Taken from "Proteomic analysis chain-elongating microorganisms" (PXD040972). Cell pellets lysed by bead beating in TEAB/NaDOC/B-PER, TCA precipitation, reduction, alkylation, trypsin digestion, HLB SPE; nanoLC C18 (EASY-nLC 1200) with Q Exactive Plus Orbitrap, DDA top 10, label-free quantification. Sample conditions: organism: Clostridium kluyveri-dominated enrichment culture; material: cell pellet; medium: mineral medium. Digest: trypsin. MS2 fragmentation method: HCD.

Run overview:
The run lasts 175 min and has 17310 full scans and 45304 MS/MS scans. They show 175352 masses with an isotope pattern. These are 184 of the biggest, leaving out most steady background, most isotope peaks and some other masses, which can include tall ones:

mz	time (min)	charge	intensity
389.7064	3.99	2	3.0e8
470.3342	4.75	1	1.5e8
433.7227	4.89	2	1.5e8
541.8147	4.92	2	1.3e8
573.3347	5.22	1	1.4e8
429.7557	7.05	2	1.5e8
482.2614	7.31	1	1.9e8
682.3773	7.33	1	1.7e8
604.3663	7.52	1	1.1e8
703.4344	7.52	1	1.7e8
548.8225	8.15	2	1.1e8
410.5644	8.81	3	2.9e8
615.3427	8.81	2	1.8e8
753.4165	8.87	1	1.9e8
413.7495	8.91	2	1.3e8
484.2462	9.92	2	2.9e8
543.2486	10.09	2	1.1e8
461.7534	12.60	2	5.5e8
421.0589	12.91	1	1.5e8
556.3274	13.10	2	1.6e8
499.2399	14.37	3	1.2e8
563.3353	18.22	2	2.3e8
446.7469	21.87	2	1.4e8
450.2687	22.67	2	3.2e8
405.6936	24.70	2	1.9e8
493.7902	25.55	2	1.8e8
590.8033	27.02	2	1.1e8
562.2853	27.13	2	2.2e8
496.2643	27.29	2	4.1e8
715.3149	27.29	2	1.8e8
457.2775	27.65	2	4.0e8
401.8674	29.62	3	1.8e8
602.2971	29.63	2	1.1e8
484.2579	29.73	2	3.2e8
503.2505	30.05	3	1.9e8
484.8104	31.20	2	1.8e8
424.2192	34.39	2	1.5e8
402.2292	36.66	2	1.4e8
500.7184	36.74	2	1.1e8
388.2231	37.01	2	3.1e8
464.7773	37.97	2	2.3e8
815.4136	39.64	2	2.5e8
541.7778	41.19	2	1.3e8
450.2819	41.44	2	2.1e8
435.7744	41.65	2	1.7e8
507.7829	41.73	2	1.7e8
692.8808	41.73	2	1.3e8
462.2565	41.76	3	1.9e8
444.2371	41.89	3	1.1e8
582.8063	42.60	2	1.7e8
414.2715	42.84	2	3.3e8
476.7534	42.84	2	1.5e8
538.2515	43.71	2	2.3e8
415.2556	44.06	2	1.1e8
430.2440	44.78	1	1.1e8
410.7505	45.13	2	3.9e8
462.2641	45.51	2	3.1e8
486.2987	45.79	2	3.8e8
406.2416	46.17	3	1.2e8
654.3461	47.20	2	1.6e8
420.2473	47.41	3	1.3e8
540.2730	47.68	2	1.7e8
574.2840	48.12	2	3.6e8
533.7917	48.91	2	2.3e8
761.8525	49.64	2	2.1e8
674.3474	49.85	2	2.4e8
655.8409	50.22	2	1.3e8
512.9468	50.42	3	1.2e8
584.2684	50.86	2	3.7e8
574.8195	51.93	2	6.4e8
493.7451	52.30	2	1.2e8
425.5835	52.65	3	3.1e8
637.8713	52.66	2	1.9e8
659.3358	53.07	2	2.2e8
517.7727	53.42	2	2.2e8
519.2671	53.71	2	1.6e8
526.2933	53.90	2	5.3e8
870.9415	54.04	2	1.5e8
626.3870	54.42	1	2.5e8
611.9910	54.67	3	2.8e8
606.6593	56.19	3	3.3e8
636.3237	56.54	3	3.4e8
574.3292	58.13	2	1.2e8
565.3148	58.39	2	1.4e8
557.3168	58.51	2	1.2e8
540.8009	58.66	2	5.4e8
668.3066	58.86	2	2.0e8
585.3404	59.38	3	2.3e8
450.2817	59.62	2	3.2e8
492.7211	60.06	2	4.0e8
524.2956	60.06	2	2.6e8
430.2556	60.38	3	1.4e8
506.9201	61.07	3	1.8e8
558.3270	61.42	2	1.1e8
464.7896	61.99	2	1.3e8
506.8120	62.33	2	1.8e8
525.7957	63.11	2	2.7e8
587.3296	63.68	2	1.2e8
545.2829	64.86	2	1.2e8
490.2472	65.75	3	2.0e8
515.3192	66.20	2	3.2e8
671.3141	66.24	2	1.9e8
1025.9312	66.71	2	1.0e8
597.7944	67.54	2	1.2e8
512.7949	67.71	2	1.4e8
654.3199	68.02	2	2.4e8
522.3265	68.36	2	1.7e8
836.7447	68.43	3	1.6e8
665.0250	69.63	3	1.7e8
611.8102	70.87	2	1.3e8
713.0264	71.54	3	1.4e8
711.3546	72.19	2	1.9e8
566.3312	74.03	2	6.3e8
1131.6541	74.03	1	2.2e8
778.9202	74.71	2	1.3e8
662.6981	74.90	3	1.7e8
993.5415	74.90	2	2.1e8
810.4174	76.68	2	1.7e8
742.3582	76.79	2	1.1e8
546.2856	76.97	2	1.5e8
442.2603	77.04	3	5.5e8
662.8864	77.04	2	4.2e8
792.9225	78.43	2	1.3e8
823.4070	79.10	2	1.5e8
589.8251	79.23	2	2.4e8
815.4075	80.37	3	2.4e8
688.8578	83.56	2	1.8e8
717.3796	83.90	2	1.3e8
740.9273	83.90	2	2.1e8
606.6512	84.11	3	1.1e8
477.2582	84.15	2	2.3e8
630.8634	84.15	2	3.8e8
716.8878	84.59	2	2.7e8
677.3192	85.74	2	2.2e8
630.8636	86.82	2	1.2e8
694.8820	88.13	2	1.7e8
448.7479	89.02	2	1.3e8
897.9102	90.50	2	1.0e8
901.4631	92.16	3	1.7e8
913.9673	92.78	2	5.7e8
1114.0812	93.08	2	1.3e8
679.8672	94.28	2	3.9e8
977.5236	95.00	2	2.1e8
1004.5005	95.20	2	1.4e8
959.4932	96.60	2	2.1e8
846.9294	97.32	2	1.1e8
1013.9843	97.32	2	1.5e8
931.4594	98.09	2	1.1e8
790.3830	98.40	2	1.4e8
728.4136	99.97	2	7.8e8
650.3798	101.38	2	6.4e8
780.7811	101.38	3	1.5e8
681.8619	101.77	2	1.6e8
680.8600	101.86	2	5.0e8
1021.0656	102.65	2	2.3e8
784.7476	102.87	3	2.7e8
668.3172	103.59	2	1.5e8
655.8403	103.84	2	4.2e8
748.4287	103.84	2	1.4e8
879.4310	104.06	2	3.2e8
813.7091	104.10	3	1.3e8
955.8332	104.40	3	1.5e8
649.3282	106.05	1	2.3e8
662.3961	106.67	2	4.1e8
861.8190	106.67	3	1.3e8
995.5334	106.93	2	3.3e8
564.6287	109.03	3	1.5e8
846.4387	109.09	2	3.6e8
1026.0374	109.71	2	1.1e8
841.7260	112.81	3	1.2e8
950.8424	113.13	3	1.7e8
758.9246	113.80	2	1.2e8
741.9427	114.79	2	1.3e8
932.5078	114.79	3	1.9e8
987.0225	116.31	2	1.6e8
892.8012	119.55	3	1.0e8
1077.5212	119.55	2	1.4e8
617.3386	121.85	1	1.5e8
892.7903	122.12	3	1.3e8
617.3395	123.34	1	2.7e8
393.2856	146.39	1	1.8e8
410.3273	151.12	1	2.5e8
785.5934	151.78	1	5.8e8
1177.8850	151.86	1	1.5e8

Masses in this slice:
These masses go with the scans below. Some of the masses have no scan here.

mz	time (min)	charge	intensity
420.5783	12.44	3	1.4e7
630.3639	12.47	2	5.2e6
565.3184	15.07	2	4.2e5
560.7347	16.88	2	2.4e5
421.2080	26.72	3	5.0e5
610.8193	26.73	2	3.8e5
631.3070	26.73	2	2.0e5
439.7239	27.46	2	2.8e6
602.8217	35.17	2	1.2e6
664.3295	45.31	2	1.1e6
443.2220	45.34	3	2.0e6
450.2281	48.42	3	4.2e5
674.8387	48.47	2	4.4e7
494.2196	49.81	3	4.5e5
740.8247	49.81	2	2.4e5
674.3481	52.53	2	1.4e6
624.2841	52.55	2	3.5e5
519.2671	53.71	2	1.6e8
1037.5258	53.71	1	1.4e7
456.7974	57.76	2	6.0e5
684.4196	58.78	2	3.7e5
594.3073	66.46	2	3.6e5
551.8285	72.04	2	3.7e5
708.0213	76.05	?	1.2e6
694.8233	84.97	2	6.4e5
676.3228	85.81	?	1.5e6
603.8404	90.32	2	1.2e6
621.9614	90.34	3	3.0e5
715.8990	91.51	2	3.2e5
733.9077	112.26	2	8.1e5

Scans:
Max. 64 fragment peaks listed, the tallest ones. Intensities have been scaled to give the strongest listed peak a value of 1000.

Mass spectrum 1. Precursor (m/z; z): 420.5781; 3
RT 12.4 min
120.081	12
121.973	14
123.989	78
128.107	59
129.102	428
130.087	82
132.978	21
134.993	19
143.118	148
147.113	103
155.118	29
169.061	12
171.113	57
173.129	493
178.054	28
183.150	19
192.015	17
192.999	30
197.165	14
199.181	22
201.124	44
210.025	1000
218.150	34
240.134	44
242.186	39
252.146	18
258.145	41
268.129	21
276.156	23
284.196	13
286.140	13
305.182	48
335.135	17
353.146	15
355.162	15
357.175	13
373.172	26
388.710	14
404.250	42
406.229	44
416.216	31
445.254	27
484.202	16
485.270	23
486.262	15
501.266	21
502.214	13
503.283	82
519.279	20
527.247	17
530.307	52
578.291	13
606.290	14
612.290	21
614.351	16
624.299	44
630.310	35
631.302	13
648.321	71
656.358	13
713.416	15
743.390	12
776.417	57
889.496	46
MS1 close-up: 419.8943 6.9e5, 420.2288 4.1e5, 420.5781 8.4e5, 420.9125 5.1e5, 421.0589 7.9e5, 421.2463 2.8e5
Assignments: [(147.113, "y1 +K"), (276.156, "y2 +E"), (404.250, "y3 +K"), (519.279, "y4 +D"), (648.321, "y5 +E"), (776.417, "y6 +K"), (388.710, "y6(2+)"), (889.496, "y7 +L"), (445.254, "y7(2+)"), (530.307, "y9(2+) +GI"), (201.124, "b2 +TV"), (258.145, "b3 +G"), (129.102, "y1-H2O"), (130.087, "y1-NH3"), (501.266, "y4-H2O"), (630.310, "y5-H2O"), (240.134, "b3-H2O"), (173.129, "a2"), (284.196, "GIL internal"), (355.162, "KED-H2O internal"), (373.172, "KED internal"), (502.214, "EDKE internal")]
Proposed sequence: TVGILKEDKEK (almost certain)

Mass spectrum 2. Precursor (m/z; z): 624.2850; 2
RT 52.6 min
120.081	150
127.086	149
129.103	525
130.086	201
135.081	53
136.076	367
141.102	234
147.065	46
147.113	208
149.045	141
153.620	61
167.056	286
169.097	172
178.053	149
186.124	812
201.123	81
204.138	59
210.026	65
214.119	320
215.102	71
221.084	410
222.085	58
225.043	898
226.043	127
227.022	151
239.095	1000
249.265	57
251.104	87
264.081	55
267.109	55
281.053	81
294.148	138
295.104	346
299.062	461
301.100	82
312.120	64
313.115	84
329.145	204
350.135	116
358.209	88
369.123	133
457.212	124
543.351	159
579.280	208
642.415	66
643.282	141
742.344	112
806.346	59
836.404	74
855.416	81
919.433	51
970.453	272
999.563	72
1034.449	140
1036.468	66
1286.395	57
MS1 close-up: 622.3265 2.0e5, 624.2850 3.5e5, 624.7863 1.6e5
Assignments: no assignments
Proposed sequence: none found

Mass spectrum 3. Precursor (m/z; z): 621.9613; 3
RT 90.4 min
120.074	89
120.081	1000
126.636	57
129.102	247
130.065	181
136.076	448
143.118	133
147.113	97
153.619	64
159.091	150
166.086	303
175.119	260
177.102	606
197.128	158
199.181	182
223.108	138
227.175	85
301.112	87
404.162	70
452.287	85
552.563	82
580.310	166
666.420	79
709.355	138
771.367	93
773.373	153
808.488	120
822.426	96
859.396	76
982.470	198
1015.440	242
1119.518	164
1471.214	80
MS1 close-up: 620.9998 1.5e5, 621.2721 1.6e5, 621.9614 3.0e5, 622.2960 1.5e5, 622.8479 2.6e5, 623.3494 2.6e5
Assignments: [(175.119, "y1 +R"), (580.310, "y4 +YIE"), (709.355, "y5 +E"), (822.426, "y6 +I"), (982.470, "y7 +C(cam)"), (1119.518, "y8 +H"), (773.373, "y12(2+)"), (177.102, "a2"), (120.081, "Imm-F"), (136.076, "Imm-Y")]
Proposed sequence: GFNPSELHC(cam)IEYIER (almost certain)

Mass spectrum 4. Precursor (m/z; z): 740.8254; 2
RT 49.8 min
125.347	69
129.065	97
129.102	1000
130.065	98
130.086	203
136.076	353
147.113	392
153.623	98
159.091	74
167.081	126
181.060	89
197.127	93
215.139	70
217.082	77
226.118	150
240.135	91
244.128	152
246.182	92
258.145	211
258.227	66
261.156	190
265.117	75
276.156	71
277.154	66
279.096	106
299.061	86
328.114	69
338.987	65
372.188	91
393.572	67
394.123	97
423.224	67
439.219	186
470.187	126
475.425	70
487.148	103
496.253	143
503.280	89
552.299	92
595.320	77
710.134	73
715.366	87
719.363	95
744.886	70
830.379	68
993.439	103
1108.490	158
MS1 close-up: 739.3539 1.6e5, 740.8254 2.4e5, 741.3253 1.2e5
Assignments: [(147.113, "y1 +K"), (276.156, "y2 +E"), (439.219, "y3 +Y"), (552.299, "y4 +L"), (715.366, "y5 +Y"), (830.379, "y6 +N(deam)"), (993.439, "y7 +Y"), (1108.490, "y8 +D"), (129.102, "y1-H2O"), (130.086, "y1-NH3"), (258.145, "y2-H2O"), (470.187, "b4-H2O"), (217.082, "a2"), (394.123, "DYN(deam) internal"), (136.076, "Imm-Y")]
Proposed sequence: EDKDYN(deam)YLYEK (almost certain)

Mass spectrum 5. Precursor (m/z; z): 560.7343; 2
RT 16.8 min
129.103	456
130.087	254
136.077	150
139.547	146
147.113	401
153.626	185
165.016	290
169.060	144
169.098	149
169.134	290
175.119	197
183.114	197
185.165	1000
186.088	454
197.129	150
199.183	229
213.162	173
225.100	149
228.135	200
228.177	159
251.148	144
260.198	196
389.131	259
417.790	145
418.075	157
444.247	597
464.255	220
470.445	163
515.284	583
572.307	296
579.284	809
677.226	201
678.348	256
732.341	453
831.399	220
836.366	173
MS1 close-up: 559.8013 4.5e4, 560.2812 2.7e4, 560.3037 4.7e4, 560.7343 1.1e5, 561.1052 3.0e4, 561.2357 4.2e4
Assignments: no assignments
Proposed sequence: not identified

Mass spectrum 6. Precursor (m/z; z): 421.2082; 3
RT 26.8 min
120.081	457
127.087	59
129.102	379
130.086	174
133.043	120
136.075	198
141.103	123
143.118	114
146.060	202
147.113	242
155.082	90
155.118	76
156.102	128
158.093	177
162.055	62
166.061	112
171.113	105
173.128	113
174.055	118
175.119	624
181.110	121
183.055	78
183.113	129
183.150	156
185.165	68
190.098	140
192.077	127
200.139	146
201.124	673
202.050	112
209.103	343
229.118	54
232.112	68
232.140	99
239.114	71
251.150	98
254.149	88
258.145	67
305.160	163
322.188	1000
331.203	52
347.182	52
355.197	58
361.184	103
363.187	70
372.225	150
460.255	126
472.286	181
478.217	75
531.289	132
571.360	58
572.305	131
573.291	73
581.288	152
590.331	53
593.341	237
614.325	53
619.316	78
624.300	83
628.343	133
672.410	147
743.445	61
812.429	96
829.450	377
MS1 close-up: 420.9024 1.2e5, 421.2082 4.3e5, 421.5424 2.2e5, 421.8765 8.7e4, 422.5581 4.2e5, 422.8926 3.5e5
Assignments: [(175.119, "y1 +R"), (322.188, "y2 +F"), (581.288, "y4 +C(cam)V"), (158.093, "y1-NH3"), (305.160, "y2-NH3"), (347.182, "b3-H2O"), (200.139, "a2"), (120.081, "Imm-F"), (133.043, "Imm-C(cam)")]
Proposed sequence: NIHTTNC(cam)VFR (highly likely)

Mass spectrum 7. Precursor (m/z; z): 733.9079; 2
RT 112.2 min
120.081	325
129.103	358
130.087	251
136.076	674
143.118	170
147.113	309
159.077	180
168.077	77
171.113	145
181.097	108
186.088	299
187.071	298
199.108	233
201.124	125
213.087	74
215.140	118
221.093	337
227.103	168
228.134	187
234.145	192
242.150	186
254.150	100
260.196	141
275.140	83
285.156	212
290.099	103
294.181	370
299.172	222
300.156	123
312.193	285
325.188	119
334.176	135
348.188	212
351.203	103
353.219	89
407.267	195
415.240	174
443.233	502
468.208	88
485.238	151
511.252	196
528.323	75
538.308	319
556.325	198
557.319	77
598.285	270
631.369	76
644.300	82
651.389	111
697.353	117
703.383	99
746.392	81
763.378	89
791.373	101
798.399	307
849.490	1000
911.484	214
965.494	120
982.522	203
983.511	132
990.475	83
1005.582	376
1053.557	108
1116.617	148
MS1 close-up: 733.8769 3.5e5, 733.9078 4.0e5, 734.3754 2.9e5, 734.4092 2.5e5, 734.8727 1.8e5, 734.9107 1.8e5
Assignments: [(147.113, "y1 +K"), (294.181, "y2 +F"), (407.267, "y3 +I"), (538.308, "y4 +M"), (651.389, "y5 +L"), (849.490, "y7 +PT"), (1005.582, "y9 +GV"), (221.093, "b2 +YG"), (334.176, "b3 +I"), (129.103, "y1-H2O"), (130.087, "y1-NH3"), (1116.617, "y10-NH3"), (143.118, "GI-CO internal"), (171.113, "GI internal"), (181.097, "PT-H2O internal"), (186.088, "QG internal"), (199.108, "PT internal"), (215.140, "TL internal"), (242.150, "IQ internal"), (254.150, "GVP internal"), (285.156, "QGV internal"), (299.172, "GIQ internal"), (312.193, "PTL internal"), (443.233, "PTLM internal"), (703.383, "PTLMIF internal"), (120.081, "Imm-F"), (136.076, "Imm-Y")]
Proposed sequence: YGIQGVPTLMIFK (almost certain)

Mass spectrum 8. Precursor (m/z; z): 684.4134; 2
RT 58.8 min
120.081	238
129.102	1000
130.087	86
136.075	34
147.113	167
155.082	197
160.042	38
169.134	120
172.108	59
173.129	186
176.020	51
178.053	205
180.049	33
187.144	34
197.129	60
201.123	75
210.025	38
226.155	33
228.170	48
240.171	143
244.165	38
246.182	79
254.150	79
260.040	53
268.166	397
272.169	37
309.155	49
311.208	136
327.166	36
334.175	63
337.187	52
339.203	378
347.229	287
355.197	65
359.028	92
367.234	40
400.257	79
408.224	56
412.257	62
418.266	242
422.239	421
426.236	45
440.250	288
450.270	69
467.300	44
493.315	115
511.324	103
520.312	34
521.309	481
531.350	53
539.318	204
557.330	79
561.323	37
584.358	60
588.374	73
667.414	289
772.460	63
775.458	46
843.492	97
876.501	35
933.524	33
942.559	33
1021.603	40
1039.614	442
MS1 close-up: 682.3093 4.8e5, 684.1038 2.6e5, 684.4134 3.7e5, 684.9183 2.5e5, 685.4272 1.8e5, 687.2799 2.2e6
Assignments: [(147.113, "y1 +K"), (246.182, "y2 +V"), (347.229, "y3 +T"), (418.266, "y4 +A"), (531.350, "y5 +I"), (588.374, "y6 +G"), (772.460, "y8 +SP"), (843.492, "y9 +A"), (942.559, "y10 +V"), (1039.614, "y11 +P"), (520.312, "y11(2+)"), (584.358, "y12(2+) +K"), (201.123, "b2 +TV"), (1021.603, "b11"), (129.102, "y1-H2O"), (130.087, "y1-NH3"), (228.170, "y2-H2O"), (400.257, "y4-H2O"), (667.414, "y7-H2O"), (311.208, "b3-H2O"), (173.129, "a2"), (268.166, "PVA internal"), (339.203, "PGIA internal"), (355.197, "PVAS internal"), (440.250, "PGIAT internal"), (539.318, "PGIATV internal")]
Proposed sequence: TVKPVASPGIATVK (almost certain)

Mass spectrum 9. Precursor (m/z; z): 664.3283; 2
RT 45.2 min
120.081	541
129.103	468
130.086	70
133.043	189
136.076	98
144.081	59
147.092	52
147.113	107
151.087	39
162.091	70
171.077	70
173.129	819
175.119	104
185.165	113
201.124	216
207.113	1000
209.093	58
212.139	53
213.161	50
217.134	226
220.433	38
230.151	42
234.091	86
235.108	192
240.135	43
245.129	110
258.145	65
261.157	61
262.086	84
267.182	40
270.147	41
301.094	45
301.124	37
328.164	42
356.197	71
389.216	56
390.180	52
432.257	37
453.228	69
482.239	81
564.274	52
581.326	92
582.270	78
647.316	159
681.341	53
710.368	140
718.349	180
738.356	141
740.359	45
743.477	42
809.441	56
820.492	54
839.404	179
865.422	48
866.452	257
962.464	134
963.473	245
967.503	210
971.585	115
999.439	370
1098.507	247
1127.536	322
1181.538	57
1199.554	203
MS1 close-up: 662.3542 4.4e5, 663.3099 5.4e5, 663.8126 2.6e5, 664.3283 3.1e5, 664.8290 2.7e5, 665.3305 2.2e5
Assignments: [(175.119, "y1 +R"), (453.228, "y3 +MF"), (582.270, "y4 +E"), (681.341, "y5 +V"), (738.356, "y6 +G"), (839.404, "y7 +T"), (999.439, "y8 +C(cam)"), (1098.507, "y9 +V"), (1199.554, "y10 +T"), (230.151, "b2 +KT"), (647.316, "b6"), (1181.538, "y10-H2O"), (212.139, "b2-H2O"), (240.135, "TGV-H2O internal"), (258.145, "TGV internal"), (120.081, "Imm-F"), (133.043, "Imm-C(cam)")]
Proposed sequence: KTVC(cam)TGVEMFR (almost certain)

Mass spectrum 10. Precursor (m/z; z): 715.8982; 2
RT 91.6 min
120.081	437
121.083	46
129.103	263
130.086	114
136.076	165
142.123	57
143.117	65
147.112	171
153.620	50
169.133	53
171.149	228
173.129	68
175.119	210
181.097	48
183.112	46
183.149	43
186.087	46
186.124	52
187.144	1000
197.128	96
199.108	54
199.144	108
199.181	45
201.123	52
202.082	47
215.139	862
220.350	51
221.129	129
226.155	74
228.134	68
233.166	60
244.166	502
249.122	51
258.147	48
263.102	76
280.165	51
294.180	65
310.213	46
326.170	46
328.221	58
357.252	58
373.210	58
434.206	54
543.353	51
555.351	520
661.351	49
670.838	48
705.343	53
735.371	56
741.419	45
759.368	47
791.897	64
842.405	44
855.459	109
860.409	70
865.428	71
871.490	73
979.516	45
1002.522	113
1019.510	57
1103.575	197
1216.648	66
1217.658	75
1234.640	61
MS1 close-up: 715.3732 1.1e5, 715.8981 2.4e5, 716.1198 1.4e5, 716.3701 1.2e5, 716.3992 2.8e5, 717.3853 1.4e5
Assignments: [(147.112, "y1 +K"), (244.166, "y2 +P"), (357.252, "y3 +L"), (555.351, "y5 +PT"), (741.419, "y7 +AD"), (855.459, "y8 +N"), (1002.522, "y9 +F"), (1103.575, "y10 +T"), (1216.648, "y11 +I"), (215.139, "b2 +TL"), (328.221, "b3 +I"), (129.103, "y1-H2O"), (130.086, "y1-NH3"), (226.155, "y2-H2O"), (197.128, "b2-H2O"), (310.213, "b3-H2O"), (187.144, "a2"), (181.097, "PT-H2O internal"), (186.087, "NA internal"), (199.108, "PT internal"), (221.129, "TF-CO internal"), (249.122, "TF internal"), (434.206, "TFNA internal"), (120.081, "Imm-F"), (121.083, "Imm-F 13C"), (1217.658, "y11 13C")]
Proposed sequence: TLITFNADPTLPK (almost certain)

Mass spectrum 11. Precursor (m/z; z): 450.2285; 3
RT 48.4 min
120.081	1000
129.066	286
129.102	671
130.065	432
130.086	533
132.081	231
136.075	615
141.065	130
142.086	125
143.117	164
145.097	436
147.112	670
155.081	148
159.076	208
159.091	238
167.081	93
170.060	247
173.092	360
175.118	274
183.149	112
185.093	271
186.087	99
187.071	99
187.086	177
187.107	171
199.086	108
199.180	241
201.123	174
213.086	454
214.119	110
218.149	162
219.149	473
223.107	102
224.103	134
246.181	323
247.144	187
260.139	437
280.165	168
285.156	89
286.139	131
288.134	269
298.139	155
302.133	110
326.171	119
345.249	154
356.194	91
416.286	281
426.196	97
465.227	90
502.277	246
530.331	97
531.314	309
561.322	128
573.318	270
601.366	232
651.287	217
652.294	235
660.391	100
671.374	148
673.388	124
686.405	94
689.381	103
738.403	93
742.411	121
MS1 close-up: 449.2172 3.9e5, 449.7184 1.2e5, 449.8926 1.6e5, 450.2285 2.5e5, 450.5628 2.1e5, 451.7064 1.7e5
Assignments: [(147.112, "y1 +K"), (246.181, "y2 +V"), (345.249, "y3 +V"), (416.286, "y4 +A"), (531.314, "y5 +N(deam)"), (689.381, "y7 +GT"), (288.134, "b2 +TW"), (129.102, "y1-H2O"), (130.086, "y1-NH3"), (671.374, "y7-H2O"), (742.411, "y8-H2O"), (260.139, "a2"), (286.139, "N(deam)AV internal"), (302.133, "TAE internal"), (159.091, "Imm-W")]
Proposed sequence: TWTAEAGTN(deam)AVVK (highly likely)

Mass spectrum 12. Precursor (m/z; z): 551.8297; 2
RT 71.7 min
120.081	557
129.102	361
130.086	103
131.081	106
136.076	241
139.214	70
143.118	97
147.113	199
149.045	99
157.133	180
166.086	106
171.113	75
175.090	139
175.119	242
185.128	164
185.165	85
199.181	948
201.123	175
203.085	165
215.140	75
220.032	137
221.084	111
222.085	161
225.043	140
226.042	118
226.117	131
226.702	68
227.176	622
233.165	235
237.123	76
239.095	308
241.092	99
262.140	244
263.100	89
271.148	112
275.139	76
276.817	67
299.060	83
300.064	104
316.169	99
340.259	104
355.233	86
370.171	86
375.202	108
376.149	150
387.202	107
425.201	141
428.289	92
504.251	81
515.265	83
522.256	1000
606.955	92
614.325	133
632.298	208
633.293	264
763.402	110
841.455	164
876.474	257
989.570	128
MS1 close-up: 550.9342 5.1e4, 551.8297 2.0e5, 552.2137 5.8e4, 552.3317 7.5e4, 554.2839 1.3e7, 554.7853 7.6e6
Assignments: no assignments
Proposed sequence: no peptide assigned

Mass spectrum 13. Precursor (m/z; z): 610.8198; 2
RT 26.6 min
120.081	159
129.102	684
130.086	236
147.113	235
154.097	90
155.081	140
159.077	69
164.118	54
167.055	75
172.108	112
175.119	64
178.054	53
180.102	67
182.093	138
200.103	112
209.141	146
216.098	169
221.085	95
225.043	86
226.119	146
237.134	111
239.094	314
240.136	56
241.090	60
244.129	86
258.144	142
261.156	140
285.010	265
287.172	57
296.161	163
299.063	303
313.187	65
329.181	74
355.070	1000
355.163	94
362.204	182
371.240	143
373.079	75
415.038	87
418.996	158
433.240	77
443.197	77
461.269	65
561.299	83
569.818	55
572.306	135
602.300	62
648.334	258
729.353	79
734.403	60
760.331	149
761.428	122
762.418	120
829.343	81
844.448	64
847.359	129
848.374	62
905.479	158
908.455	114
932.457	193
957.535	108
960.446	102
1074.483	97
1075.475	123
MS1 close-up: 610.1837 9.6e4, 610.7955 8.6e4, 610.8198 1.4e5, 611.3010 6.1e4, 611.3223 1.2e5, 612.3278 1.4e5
Assignments: [(147.113, "y1 +K"), (362.204, "y3 +SQ"), (433.240, "y4 +A"), (561.299, "y5 +Q"), (648.334, "y6 +S"), (908.455, "y8 +M(ox)L"), (200.103, "b2 +QA"), (313.187, "b3 +L"), (129.102, "y1-H2O"), (130.086, "y1-NH3"), (258.144, "y2-NH3"), (844.448, "y8-CH4SO"), (957.535, "y9-CH4SO"), (182.093, "b2-H2O"), (296.161, "b3-NH3"), (443.197, "b4-NH3"), (172.108, "a2"), (602.300, "precursor-NH3(2+)"), (329.181, "LSQ internal")]
Proposed sequence: QALM(ox)LSQASQK (almost certain)

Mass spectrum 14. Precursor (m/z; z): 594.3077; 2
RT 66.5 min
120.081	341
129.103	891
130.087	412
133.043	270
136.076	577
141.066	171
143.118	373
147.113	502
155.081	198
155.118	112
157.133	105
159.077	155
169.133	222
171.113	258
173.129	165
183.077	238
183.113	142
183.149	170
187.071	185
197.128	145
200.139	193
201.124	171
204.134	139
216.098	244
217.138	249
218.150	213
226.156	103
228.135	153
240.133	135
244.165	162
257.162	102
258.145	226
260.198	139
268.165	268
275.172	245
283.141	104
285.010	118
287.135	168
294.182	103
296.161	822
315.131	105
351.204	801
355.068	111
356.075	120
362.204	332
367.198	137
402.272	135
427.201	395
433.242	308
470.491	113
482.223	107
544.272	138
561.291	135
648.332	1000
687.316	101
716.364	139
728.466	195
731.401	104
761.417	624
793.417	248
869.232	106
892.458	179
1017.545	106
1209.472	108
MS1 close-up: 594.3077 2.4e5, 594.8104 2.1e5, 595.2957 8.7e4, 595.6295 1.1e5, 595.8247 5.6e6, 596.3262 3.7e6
Against scan 13, the neutral mass is about 33.02 Da lighter. Shared peaks include that scan's y1, y3, y4 and y6.
Assignments: [(147.113, "y1 +K"), (275.172, "y2 +Q"), (362.204, "y3 +S"), (433.242, "y4 +A"), (648.332, "y6 +SQ"), (761.417, "y7 +L"), (892.458, "y8 +M"), (183.077, "b2 +(pyro)-QA"), (296.161, "b3 +L"), (427.201, "b4 +M"), (129.103, "y1-H2O"), (130.087, "y1-NH3"), (257.162, "y2-H2O"), (258.145, "y2-NH3"), (544.272, "y5-NH3"), (155.081, "a2"), (268.165, "a3"), (287.135, "SQA internal")]
Proposed sequence: (pyro)-QALMLSQASQK (almost certain)

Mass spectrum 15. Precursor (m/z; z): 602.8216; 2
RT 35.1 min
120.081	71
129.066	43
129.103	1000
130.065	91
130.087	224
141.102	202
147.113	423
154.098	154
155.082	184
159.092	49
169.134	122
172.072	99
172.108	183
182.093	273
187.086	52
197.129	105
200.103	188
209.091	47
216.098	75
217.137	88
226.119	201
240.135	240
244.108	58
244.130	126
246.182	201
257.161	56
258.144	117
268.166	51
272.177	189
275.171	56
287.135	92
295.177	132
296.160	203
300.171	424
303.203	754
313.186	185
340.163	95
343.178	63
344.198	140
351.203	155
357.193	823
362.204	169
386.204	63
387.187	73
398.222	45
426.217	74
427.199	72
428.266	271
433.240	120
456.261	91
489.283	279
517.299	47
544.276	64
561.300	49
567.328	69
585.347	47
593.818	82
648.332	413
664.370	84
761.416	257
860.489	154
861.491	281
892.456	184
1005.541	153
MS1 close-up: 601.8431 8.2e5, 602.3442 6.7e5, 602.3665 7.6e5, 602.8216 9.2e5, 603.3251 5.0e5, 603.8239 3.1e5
Against scan 13, the neutral mass is about 16.00 Da lighter. The peaks in common include that scan's b2, b3, y1, y3, y4, y5 and y6. Moved by the same mass: scan 13's y8 to 892.456.
Assignments: [(147.113, "y1 +K"), (275.171, "y2 +Q"), (362.204, "y3 +S"), (433.240, "y4 +A"), (561.300, "y5 +Q"), (648.332, "y6 +S"), (761.416, "y7 +L"), (892.456, "y8 +M"), (1005.541, "y9 +L"), (200.103, "b2 +QA"), (313.186, "b3 +L"), (129.103, "y1-H2O"), (130.087, "y1-NH3"), (257.161, "y2-H2O"), (258.144, "y2-NH3"), (544.276, "y5-NH3"), (182.093, "b2-H2O"), (295.177, "b3-H2O"), (296.160, "b3-NH3"), (426.217, "b4-H2O"), (427.199, "b4-NH3"), (172.108, "a2"), (593.818, "precursor-H2O(2+)"), (287.135, "SQA internal")]
Proposed sequence: QALMLSQASQK (almost certain)

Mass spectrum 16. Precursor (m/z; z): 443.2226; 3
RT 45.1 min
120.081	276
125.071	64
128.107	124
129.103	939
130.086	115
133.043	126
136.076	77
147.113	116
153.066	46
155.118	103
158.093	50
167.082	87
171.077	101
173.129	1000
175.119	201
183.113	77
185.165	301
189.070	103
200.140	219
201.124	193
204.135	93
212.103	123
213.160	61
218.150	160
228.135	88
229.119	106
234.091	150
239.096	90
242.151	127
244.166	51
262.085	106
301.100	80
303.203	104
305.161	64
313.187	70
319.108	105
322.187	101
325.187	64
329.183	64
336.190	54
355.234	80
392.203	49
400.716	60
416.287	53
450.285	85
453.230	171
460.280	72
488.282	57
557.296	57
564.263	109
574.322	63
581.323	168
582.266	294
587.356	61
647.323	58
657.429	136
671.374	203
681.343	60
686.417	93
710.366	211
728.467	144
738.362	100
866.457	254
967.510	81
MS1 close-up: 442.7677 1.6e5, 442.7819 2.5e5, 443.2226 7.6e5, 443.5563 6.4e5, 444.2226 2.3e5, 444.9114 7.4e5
Same neutral mass as scan 9, in a different charge state and at about the same time. The peaks in common include scan 9's b6, y1, y3, y4, y5 and y6.
Assignments: [(175.119, "y1 +R"), (322.187, "y2 +F"), (453.230, "y3 +M"), (582.266, "y4 +E"), (681.343, "y5 +V"), (738.362, "y6 +G"), (647.323, "b6"), (158.093, "y1-NH3"), (305.161, "y2-NH3"), (564.263, "y4-H2O"), (120.081, "Imm-F"), (133.043, "Imm-C(cam)")]
Proposed sequence: KTVC(cam)TGVEMFR (more likely than not) or TVC(cam)TGVEMFRK (less likely)
More than one sequence is compatible with the scan.

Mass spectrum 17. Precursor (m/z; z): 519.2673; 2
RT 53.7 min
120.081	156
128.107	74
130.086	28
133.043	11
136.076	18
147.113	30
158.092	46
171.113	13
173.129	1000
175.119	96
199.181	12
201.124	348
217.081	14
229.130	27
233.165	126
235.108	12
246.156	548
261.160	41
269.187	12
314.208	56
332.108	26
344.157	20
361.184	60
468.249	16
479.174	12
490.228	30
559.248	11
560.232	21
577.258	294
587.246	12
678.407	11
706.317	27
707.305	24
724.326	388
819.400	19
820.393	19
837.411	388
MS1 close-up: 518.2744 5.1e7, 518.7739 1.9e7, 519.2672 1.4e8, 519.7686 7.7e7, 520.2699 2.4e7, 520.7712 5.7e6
Assignments: [(175.119, "y1 +R"), (246.156, "y2 +A"), (361.184, "y3 +D"), (490.228, "y4 +E"), (577.258, "y5 +S"), (724.326, "y6 +F"), (837.411, "y7 +L"), (201.124, "b2 +SI"), (314.208, "b3 +L"), (158.092, "y1-NH3"), (229.130, "y2-NH3"), (344.157, "y3-NH3"), (559.248, "y5-H2O"), (560.232, "y5-NH3"), (706.317, "y6-H2O"), (707.305, "y6-NH3"), (819.400, "y7-H2O"), (173.129, "a2"), (217.081, "SE internal"), (233.165, "LF-CO internal"), (235.108, "FS internal"), (261.160, "LF internal"), (332.108, "SED internal"), (479.174, "FSED internal"), (120.081, "Imm-F")]
Proposed sequence: SILFSEDAR (almost certain)

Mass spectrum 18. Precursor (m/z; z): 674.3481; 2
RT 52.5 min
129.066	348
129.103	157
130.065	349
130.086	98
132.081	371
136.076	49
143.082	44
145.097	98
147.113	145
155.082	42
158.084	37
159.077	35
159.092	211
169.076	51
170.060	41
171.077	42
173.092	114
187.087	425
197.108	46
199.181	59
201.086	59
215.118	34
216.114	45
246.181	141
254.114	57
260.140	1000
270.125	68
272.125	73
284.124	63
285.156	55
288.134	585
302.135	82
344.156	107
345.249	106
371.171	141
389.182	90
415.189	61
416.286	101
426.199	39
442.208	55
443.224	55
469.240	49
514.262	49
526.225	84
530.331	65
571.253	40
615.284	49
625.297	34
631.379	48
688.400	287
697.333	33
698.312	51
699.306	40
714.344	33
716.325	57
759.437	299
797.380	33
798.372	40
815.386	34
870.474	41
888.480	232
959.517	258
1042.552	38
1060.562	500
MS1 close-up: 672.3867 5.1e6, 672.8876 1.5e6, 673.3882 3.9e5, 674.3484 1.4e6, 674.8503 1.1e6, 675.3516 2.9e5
Against scan 11, this peptide measures about 0.98 Da lighter. Recurring here: scan 11's b2, y1, y2, y3 and y4. Moved by the same mass: that scan's y5 to 530.331, y7 to 688.400.
Assignments: [(147.113, "y1 +K"), (246.181, "y2 +V"), (345.249, "y3 +V"), (416.286, "y4 +A"), (530.331, "y5 +N"), (631.379, "y6 +T"), (688.400, "y7 +G"), (759.437, "y8 +A"), (888.480, "y9 +E"), (959.517, "y10 +A"), (1060.562, "y11 +T"), (288.134, "b2 +TW"), (389.182, "b3 +T"), (129.103, "y1-H2O"), (130.086, "y1-NH3"), (870.474, "y9-H2O"), (1042.552, "y11-H2O"), (270.125, "b2-H2O"), (371.171, "b3-H2O"), (442.208, "b4-H2O"), (571.253, "b5-H2O"), (699.306, "b7-H2O"), (260.140, "a2"), (129.066, "AG internal"), (145.097, "TA-CO internal"), (155.082, "TA-H2O internal"), (159.077, "GT internal"), (173.092, "TA internal"), (201.086, "AE internal"), (254.114, "AEA-H2O internal"), (272.125, "AEA internal"), (284.124, "TAE-H2O internal"), (285.156, "NAV internal"), (302.135, "TAE internal"), (344.156, "AGTN internal"), (159.092, "Imm-W")]
Proposed sequence: TWTAEAGTNAVVK (almost certain)

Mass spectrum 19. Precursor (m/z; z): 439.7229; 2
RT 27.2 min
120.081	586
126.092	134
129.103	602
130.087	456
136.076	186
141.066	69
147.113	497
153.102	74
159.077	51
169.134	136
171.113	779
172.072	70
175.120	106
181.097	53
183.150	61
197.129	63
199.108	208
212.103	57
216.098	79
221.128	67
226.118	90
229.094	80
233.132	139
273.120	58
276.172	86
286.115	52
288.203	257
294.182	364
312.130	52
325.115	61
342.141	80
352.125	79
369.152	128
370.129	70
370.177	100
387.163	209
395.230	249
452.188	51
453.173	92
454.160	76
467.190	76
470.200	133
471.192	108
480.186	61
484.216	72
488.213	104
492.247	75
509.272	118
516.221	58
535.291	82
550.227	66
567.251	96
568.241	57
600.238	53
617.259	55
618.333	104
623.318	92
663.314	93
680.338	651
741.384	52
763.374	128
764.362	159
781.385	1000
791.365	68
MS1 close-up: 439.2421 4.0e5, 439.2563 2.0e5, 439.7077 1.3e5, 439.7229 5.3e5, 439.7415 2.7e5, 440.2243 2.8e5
Assignments: [(147.113, "y1 +K"), (294.182, "y2 +F"), (395.230, "y3 +T"), (509.272, "y4 +N"), (623.318, "y5 +N"), (680.338, "y6 +G"), (781.385, "y7 +T"), (199.108, "b2 +PT"), (370.177, "b4 +GN"), (484.216, "b5 +N"), (129.103, "y1-H2O"), (130.087, "y1-NH3"), (276.172, "y2-H2O"), (492.247, "y4-NH3"), (663.314, "y6-NH3"), (763.374, "y7-H2O"), (764.362, "y7-NH3"), (181.097, "b2-H2O"), (467.190, "b5-NH3"), (567.251, "b6-H2O"), (568.241, "b6-NH3"), (171.113, "a2"), (141.066, "TG-H2O internal"), (159.077, "TG internal"), (172.072, "GN internal"), (216.098, "NT internal"), (229.094, "NN internal"), (273.120, "TGN internal"), (286.115, "GNN internal"), (387.163, "TGNN internal"), (120.081, "Imm-F")]
Proposed sequence: PTGNNTFK (almost certain)

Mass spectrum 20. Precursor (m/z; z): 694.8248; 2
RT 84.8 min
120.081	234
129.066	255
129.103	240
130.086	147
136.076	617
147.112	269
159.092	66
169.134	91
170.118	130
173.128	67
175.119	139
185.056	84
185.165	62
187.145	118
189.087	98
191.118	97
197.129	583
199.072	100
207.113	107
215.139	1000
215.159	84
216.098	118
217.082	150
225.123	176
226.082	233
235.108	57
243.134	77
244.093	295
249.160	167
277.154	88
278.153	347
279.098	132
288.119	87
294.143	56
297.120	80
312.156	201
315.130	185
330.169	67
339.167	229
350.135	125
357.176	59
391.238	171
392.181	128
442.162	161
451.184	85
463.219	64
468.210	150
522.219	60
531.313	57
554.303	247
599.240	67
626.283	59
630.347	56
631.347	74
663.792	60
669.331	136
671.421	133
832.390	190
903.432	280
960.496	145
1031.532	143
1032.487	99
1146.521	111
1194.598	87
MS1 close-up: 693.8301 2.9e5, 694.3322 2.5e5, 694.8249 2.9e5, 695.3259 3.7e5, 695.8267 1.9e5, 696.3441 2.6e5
Assignments: [(147.112, "y1 +K"), (278.153, "y2 +M"), (391.238, "y3 +L"), (554.303, "y4 +Y"), (669.331, "y5 +D"), (832.390, "y6 +Y"), (903.432, "y7 +A"), (1032.487, "y8 +E"), (1146.521, "y9 +N"), (243.134, "b2 +EI"), (357.176, "b3 +N"), (129.103, "y1-H2O"), (130.086, "y1-NH3"), (225.123, "b2-H2O"), (339.167, "b3-H2O"), (468.210, "b4-H2O"), (215.139, "a2"), (207.113, "AY-CO internal"), (216.098, "NE-CO internal"), (226.082, "NE-H2O internal"), (235.108, "AY internal"), (244.093, "NE internal"), (249.160, "YL-CO internal"), (277.154, "YL internal"), (279.098, "YD internal"), (297.120, "NEA-H2O internal"), (315.130, "NEA internal"), (350.135, "AYD internal"), (392.181, "DYL internal"), (442.162, "YDY internal"), (136.076, "Imm-Y")]
Proposed sequence: EINEAYDYLMK (almost certain)

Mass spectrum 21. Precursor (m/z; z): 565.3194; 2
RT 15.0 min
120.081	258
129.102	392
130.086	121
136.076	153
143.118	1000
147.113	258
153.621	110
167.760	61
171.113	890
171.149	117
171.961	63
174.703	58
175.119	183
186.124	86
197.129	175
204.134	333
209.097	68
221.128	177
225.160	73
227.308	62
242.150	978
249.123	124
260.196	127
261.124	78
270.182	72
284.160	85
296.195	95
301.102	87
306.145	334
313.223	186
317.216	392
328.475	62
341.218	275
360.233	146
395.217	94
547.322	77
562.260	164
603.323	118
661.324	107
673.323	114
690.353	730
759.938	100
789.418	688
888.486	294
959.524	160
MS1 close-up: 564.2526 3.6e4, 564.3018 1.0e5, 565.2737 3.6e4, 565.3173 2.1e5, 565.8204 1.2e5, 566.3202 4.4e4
Assignments: [(147.113, "y1 +K"), (360.233, "y3 +GR"), (603.323, "y5 +NE"), (690.353, "y6 +S"), (789.418, "y7 +V"), (395.217, "y7(2+)"), (888.486, "y8 +V"), (959.524, "y9 +A"), (171.113, "b2 +GL"), (242.150, "b3 +A"), (341.218, "b4 +V"), (129.102, "y1-H2O"), (130.086, "y1-NH3"), (673.323, "y6-NH3"), (143.118, "a2"), (313.223, "a4"), (270.182, "AVV internal")]
Proposed sequence: GLAVVSNEGRK (almost certain)

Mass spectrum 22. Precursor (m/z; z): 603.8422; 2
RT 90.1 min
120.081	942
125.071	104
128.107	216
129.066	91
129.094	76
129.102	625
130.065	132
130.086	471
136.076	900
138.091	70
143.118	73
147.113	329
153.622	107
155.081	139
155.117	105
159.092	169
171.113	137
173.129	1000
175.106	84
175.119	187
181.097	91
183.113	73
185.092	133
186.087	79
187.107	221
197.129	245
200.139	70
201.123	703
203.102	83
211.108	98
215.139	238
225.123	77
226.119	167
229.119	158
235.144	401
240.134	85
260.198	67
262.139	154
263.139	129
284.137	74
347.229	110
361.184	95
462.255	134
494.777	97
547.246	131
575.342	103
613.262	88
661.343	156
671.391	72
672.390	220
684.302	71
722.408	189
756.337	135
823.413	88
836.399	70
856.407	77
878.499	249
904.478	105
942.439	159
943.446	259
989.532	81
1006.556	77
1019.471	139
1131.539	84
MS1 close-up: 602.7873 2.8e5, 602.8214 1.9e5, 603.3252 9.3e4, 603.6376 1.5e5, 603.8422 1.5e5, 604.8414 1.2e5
Assignments: [(147.113, "y1 +K"), (347.229, "y3 +TV"), (462.255, "y4 +D"), (575.342, "y5 +L"), (722.408, "y6 +F"), (878.499, "y8 +GV"), (1006.556, "y9 +Q"), (201.123, "b2 +SL"), (129.102, "y1-H2O"), (130.086, "y1-NH3"), (989.532, "y9-NH3"), (494.777, "y9-H2O(2+)"), (183.113, "b2-H2O"), (173.129, "a2"), (120.081, "Imm-F")]
Proposed sequence: SLQGVFLDTVK (almost certain)

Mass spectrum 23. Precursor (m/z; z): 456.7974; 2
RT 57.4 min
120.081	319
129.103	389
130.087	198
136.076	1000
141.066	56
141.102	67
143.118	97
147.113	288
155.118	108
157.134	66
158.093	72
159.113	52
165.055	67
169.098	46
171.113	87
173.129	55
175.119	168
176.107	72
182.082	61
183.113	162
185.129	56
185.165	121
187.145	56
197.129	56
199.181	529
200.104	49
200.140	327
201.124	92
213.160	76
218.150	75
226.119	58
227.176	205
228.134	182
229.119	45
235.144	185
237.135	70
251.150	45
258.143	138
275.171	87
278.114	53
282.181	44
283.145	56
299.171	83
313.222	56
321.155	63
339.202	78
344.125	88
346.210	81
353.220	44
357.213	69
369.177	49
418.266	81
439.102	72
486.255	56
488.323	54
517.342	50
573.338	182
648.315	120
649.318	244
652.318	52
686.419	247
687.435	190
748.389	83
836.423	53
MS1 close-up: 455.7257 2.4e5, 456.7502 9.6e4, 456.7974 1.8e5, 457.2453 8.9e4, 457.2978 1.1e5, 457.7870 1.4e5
Assignments: [(147.113, "y1 +K"), (275.171, "y2 +Q"), (346.210, "y3 +A"), (573.338, "y6 +GGL"), (686.419, "y7 +L"), (227.176, "b2 +LL"), (129.103, "y1-H2O"), (130.087, "y1-NH3"), (258.143, "y2-NH3"), (199.181, "a2"), (228.134, "LGG internal"), (299.171, "GGLA internal")]
Proposed sequence: LLLGGLAQK (almost certain)

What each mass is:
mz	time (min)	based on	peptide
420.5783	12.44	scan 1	TVGILKEDKEK
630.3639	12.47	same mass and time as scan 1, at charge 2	TVGILKEDKEK
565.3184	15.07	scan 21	GLAVVSNEGRK
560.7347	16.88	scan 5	not assigned
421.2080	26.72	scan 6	NIHTTNC(cam)VFR
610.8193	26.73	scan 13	QALM(ox)LSQASQK
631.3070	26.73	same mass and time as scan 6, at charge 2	NIHTTNC(cam)VFR
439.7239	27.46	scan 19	PTGNNTFK
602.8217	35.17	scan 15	QALMLSQASQK
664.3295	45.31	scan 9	KTVC(cam)TGVEMFR
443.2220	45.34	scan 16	KTVC(cam)TGVEMFR (uncertain)
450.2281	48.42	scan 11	TWTAEAGTN(deam)AVVK
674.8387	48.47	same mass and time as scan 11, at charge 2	TWTAEAGTN(deam)AVVK
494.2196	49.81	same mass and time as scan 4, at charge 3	EDKDYN(deam)YLYEK
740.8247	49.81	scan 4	EDKDYN(deam)YLYEK
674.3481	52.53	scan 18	TWTAEAGTNAVVK
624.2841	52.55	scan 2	not assigned
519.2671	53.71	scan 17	SILFSEDAR
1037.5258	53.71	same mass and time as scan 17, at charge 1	SILFSEDAR
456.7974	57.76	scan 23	LLLGGLAQK
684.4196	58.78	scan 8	TVKPVASPGIATVK
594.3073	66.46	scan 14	(pyro)-QALMLSQASQK
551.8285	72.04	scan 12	not assigned
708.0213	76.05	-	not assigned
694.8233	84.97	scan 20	EINEAYDYLMK
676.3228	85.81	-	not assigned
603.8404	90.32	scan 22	SLQGVFLDTVK
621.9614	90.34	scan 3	GFNPSELHC(cam)IEYIER
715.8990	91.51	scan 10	TLITFNADPTLPK
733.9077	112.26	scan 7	YGIQGVPTLMIFK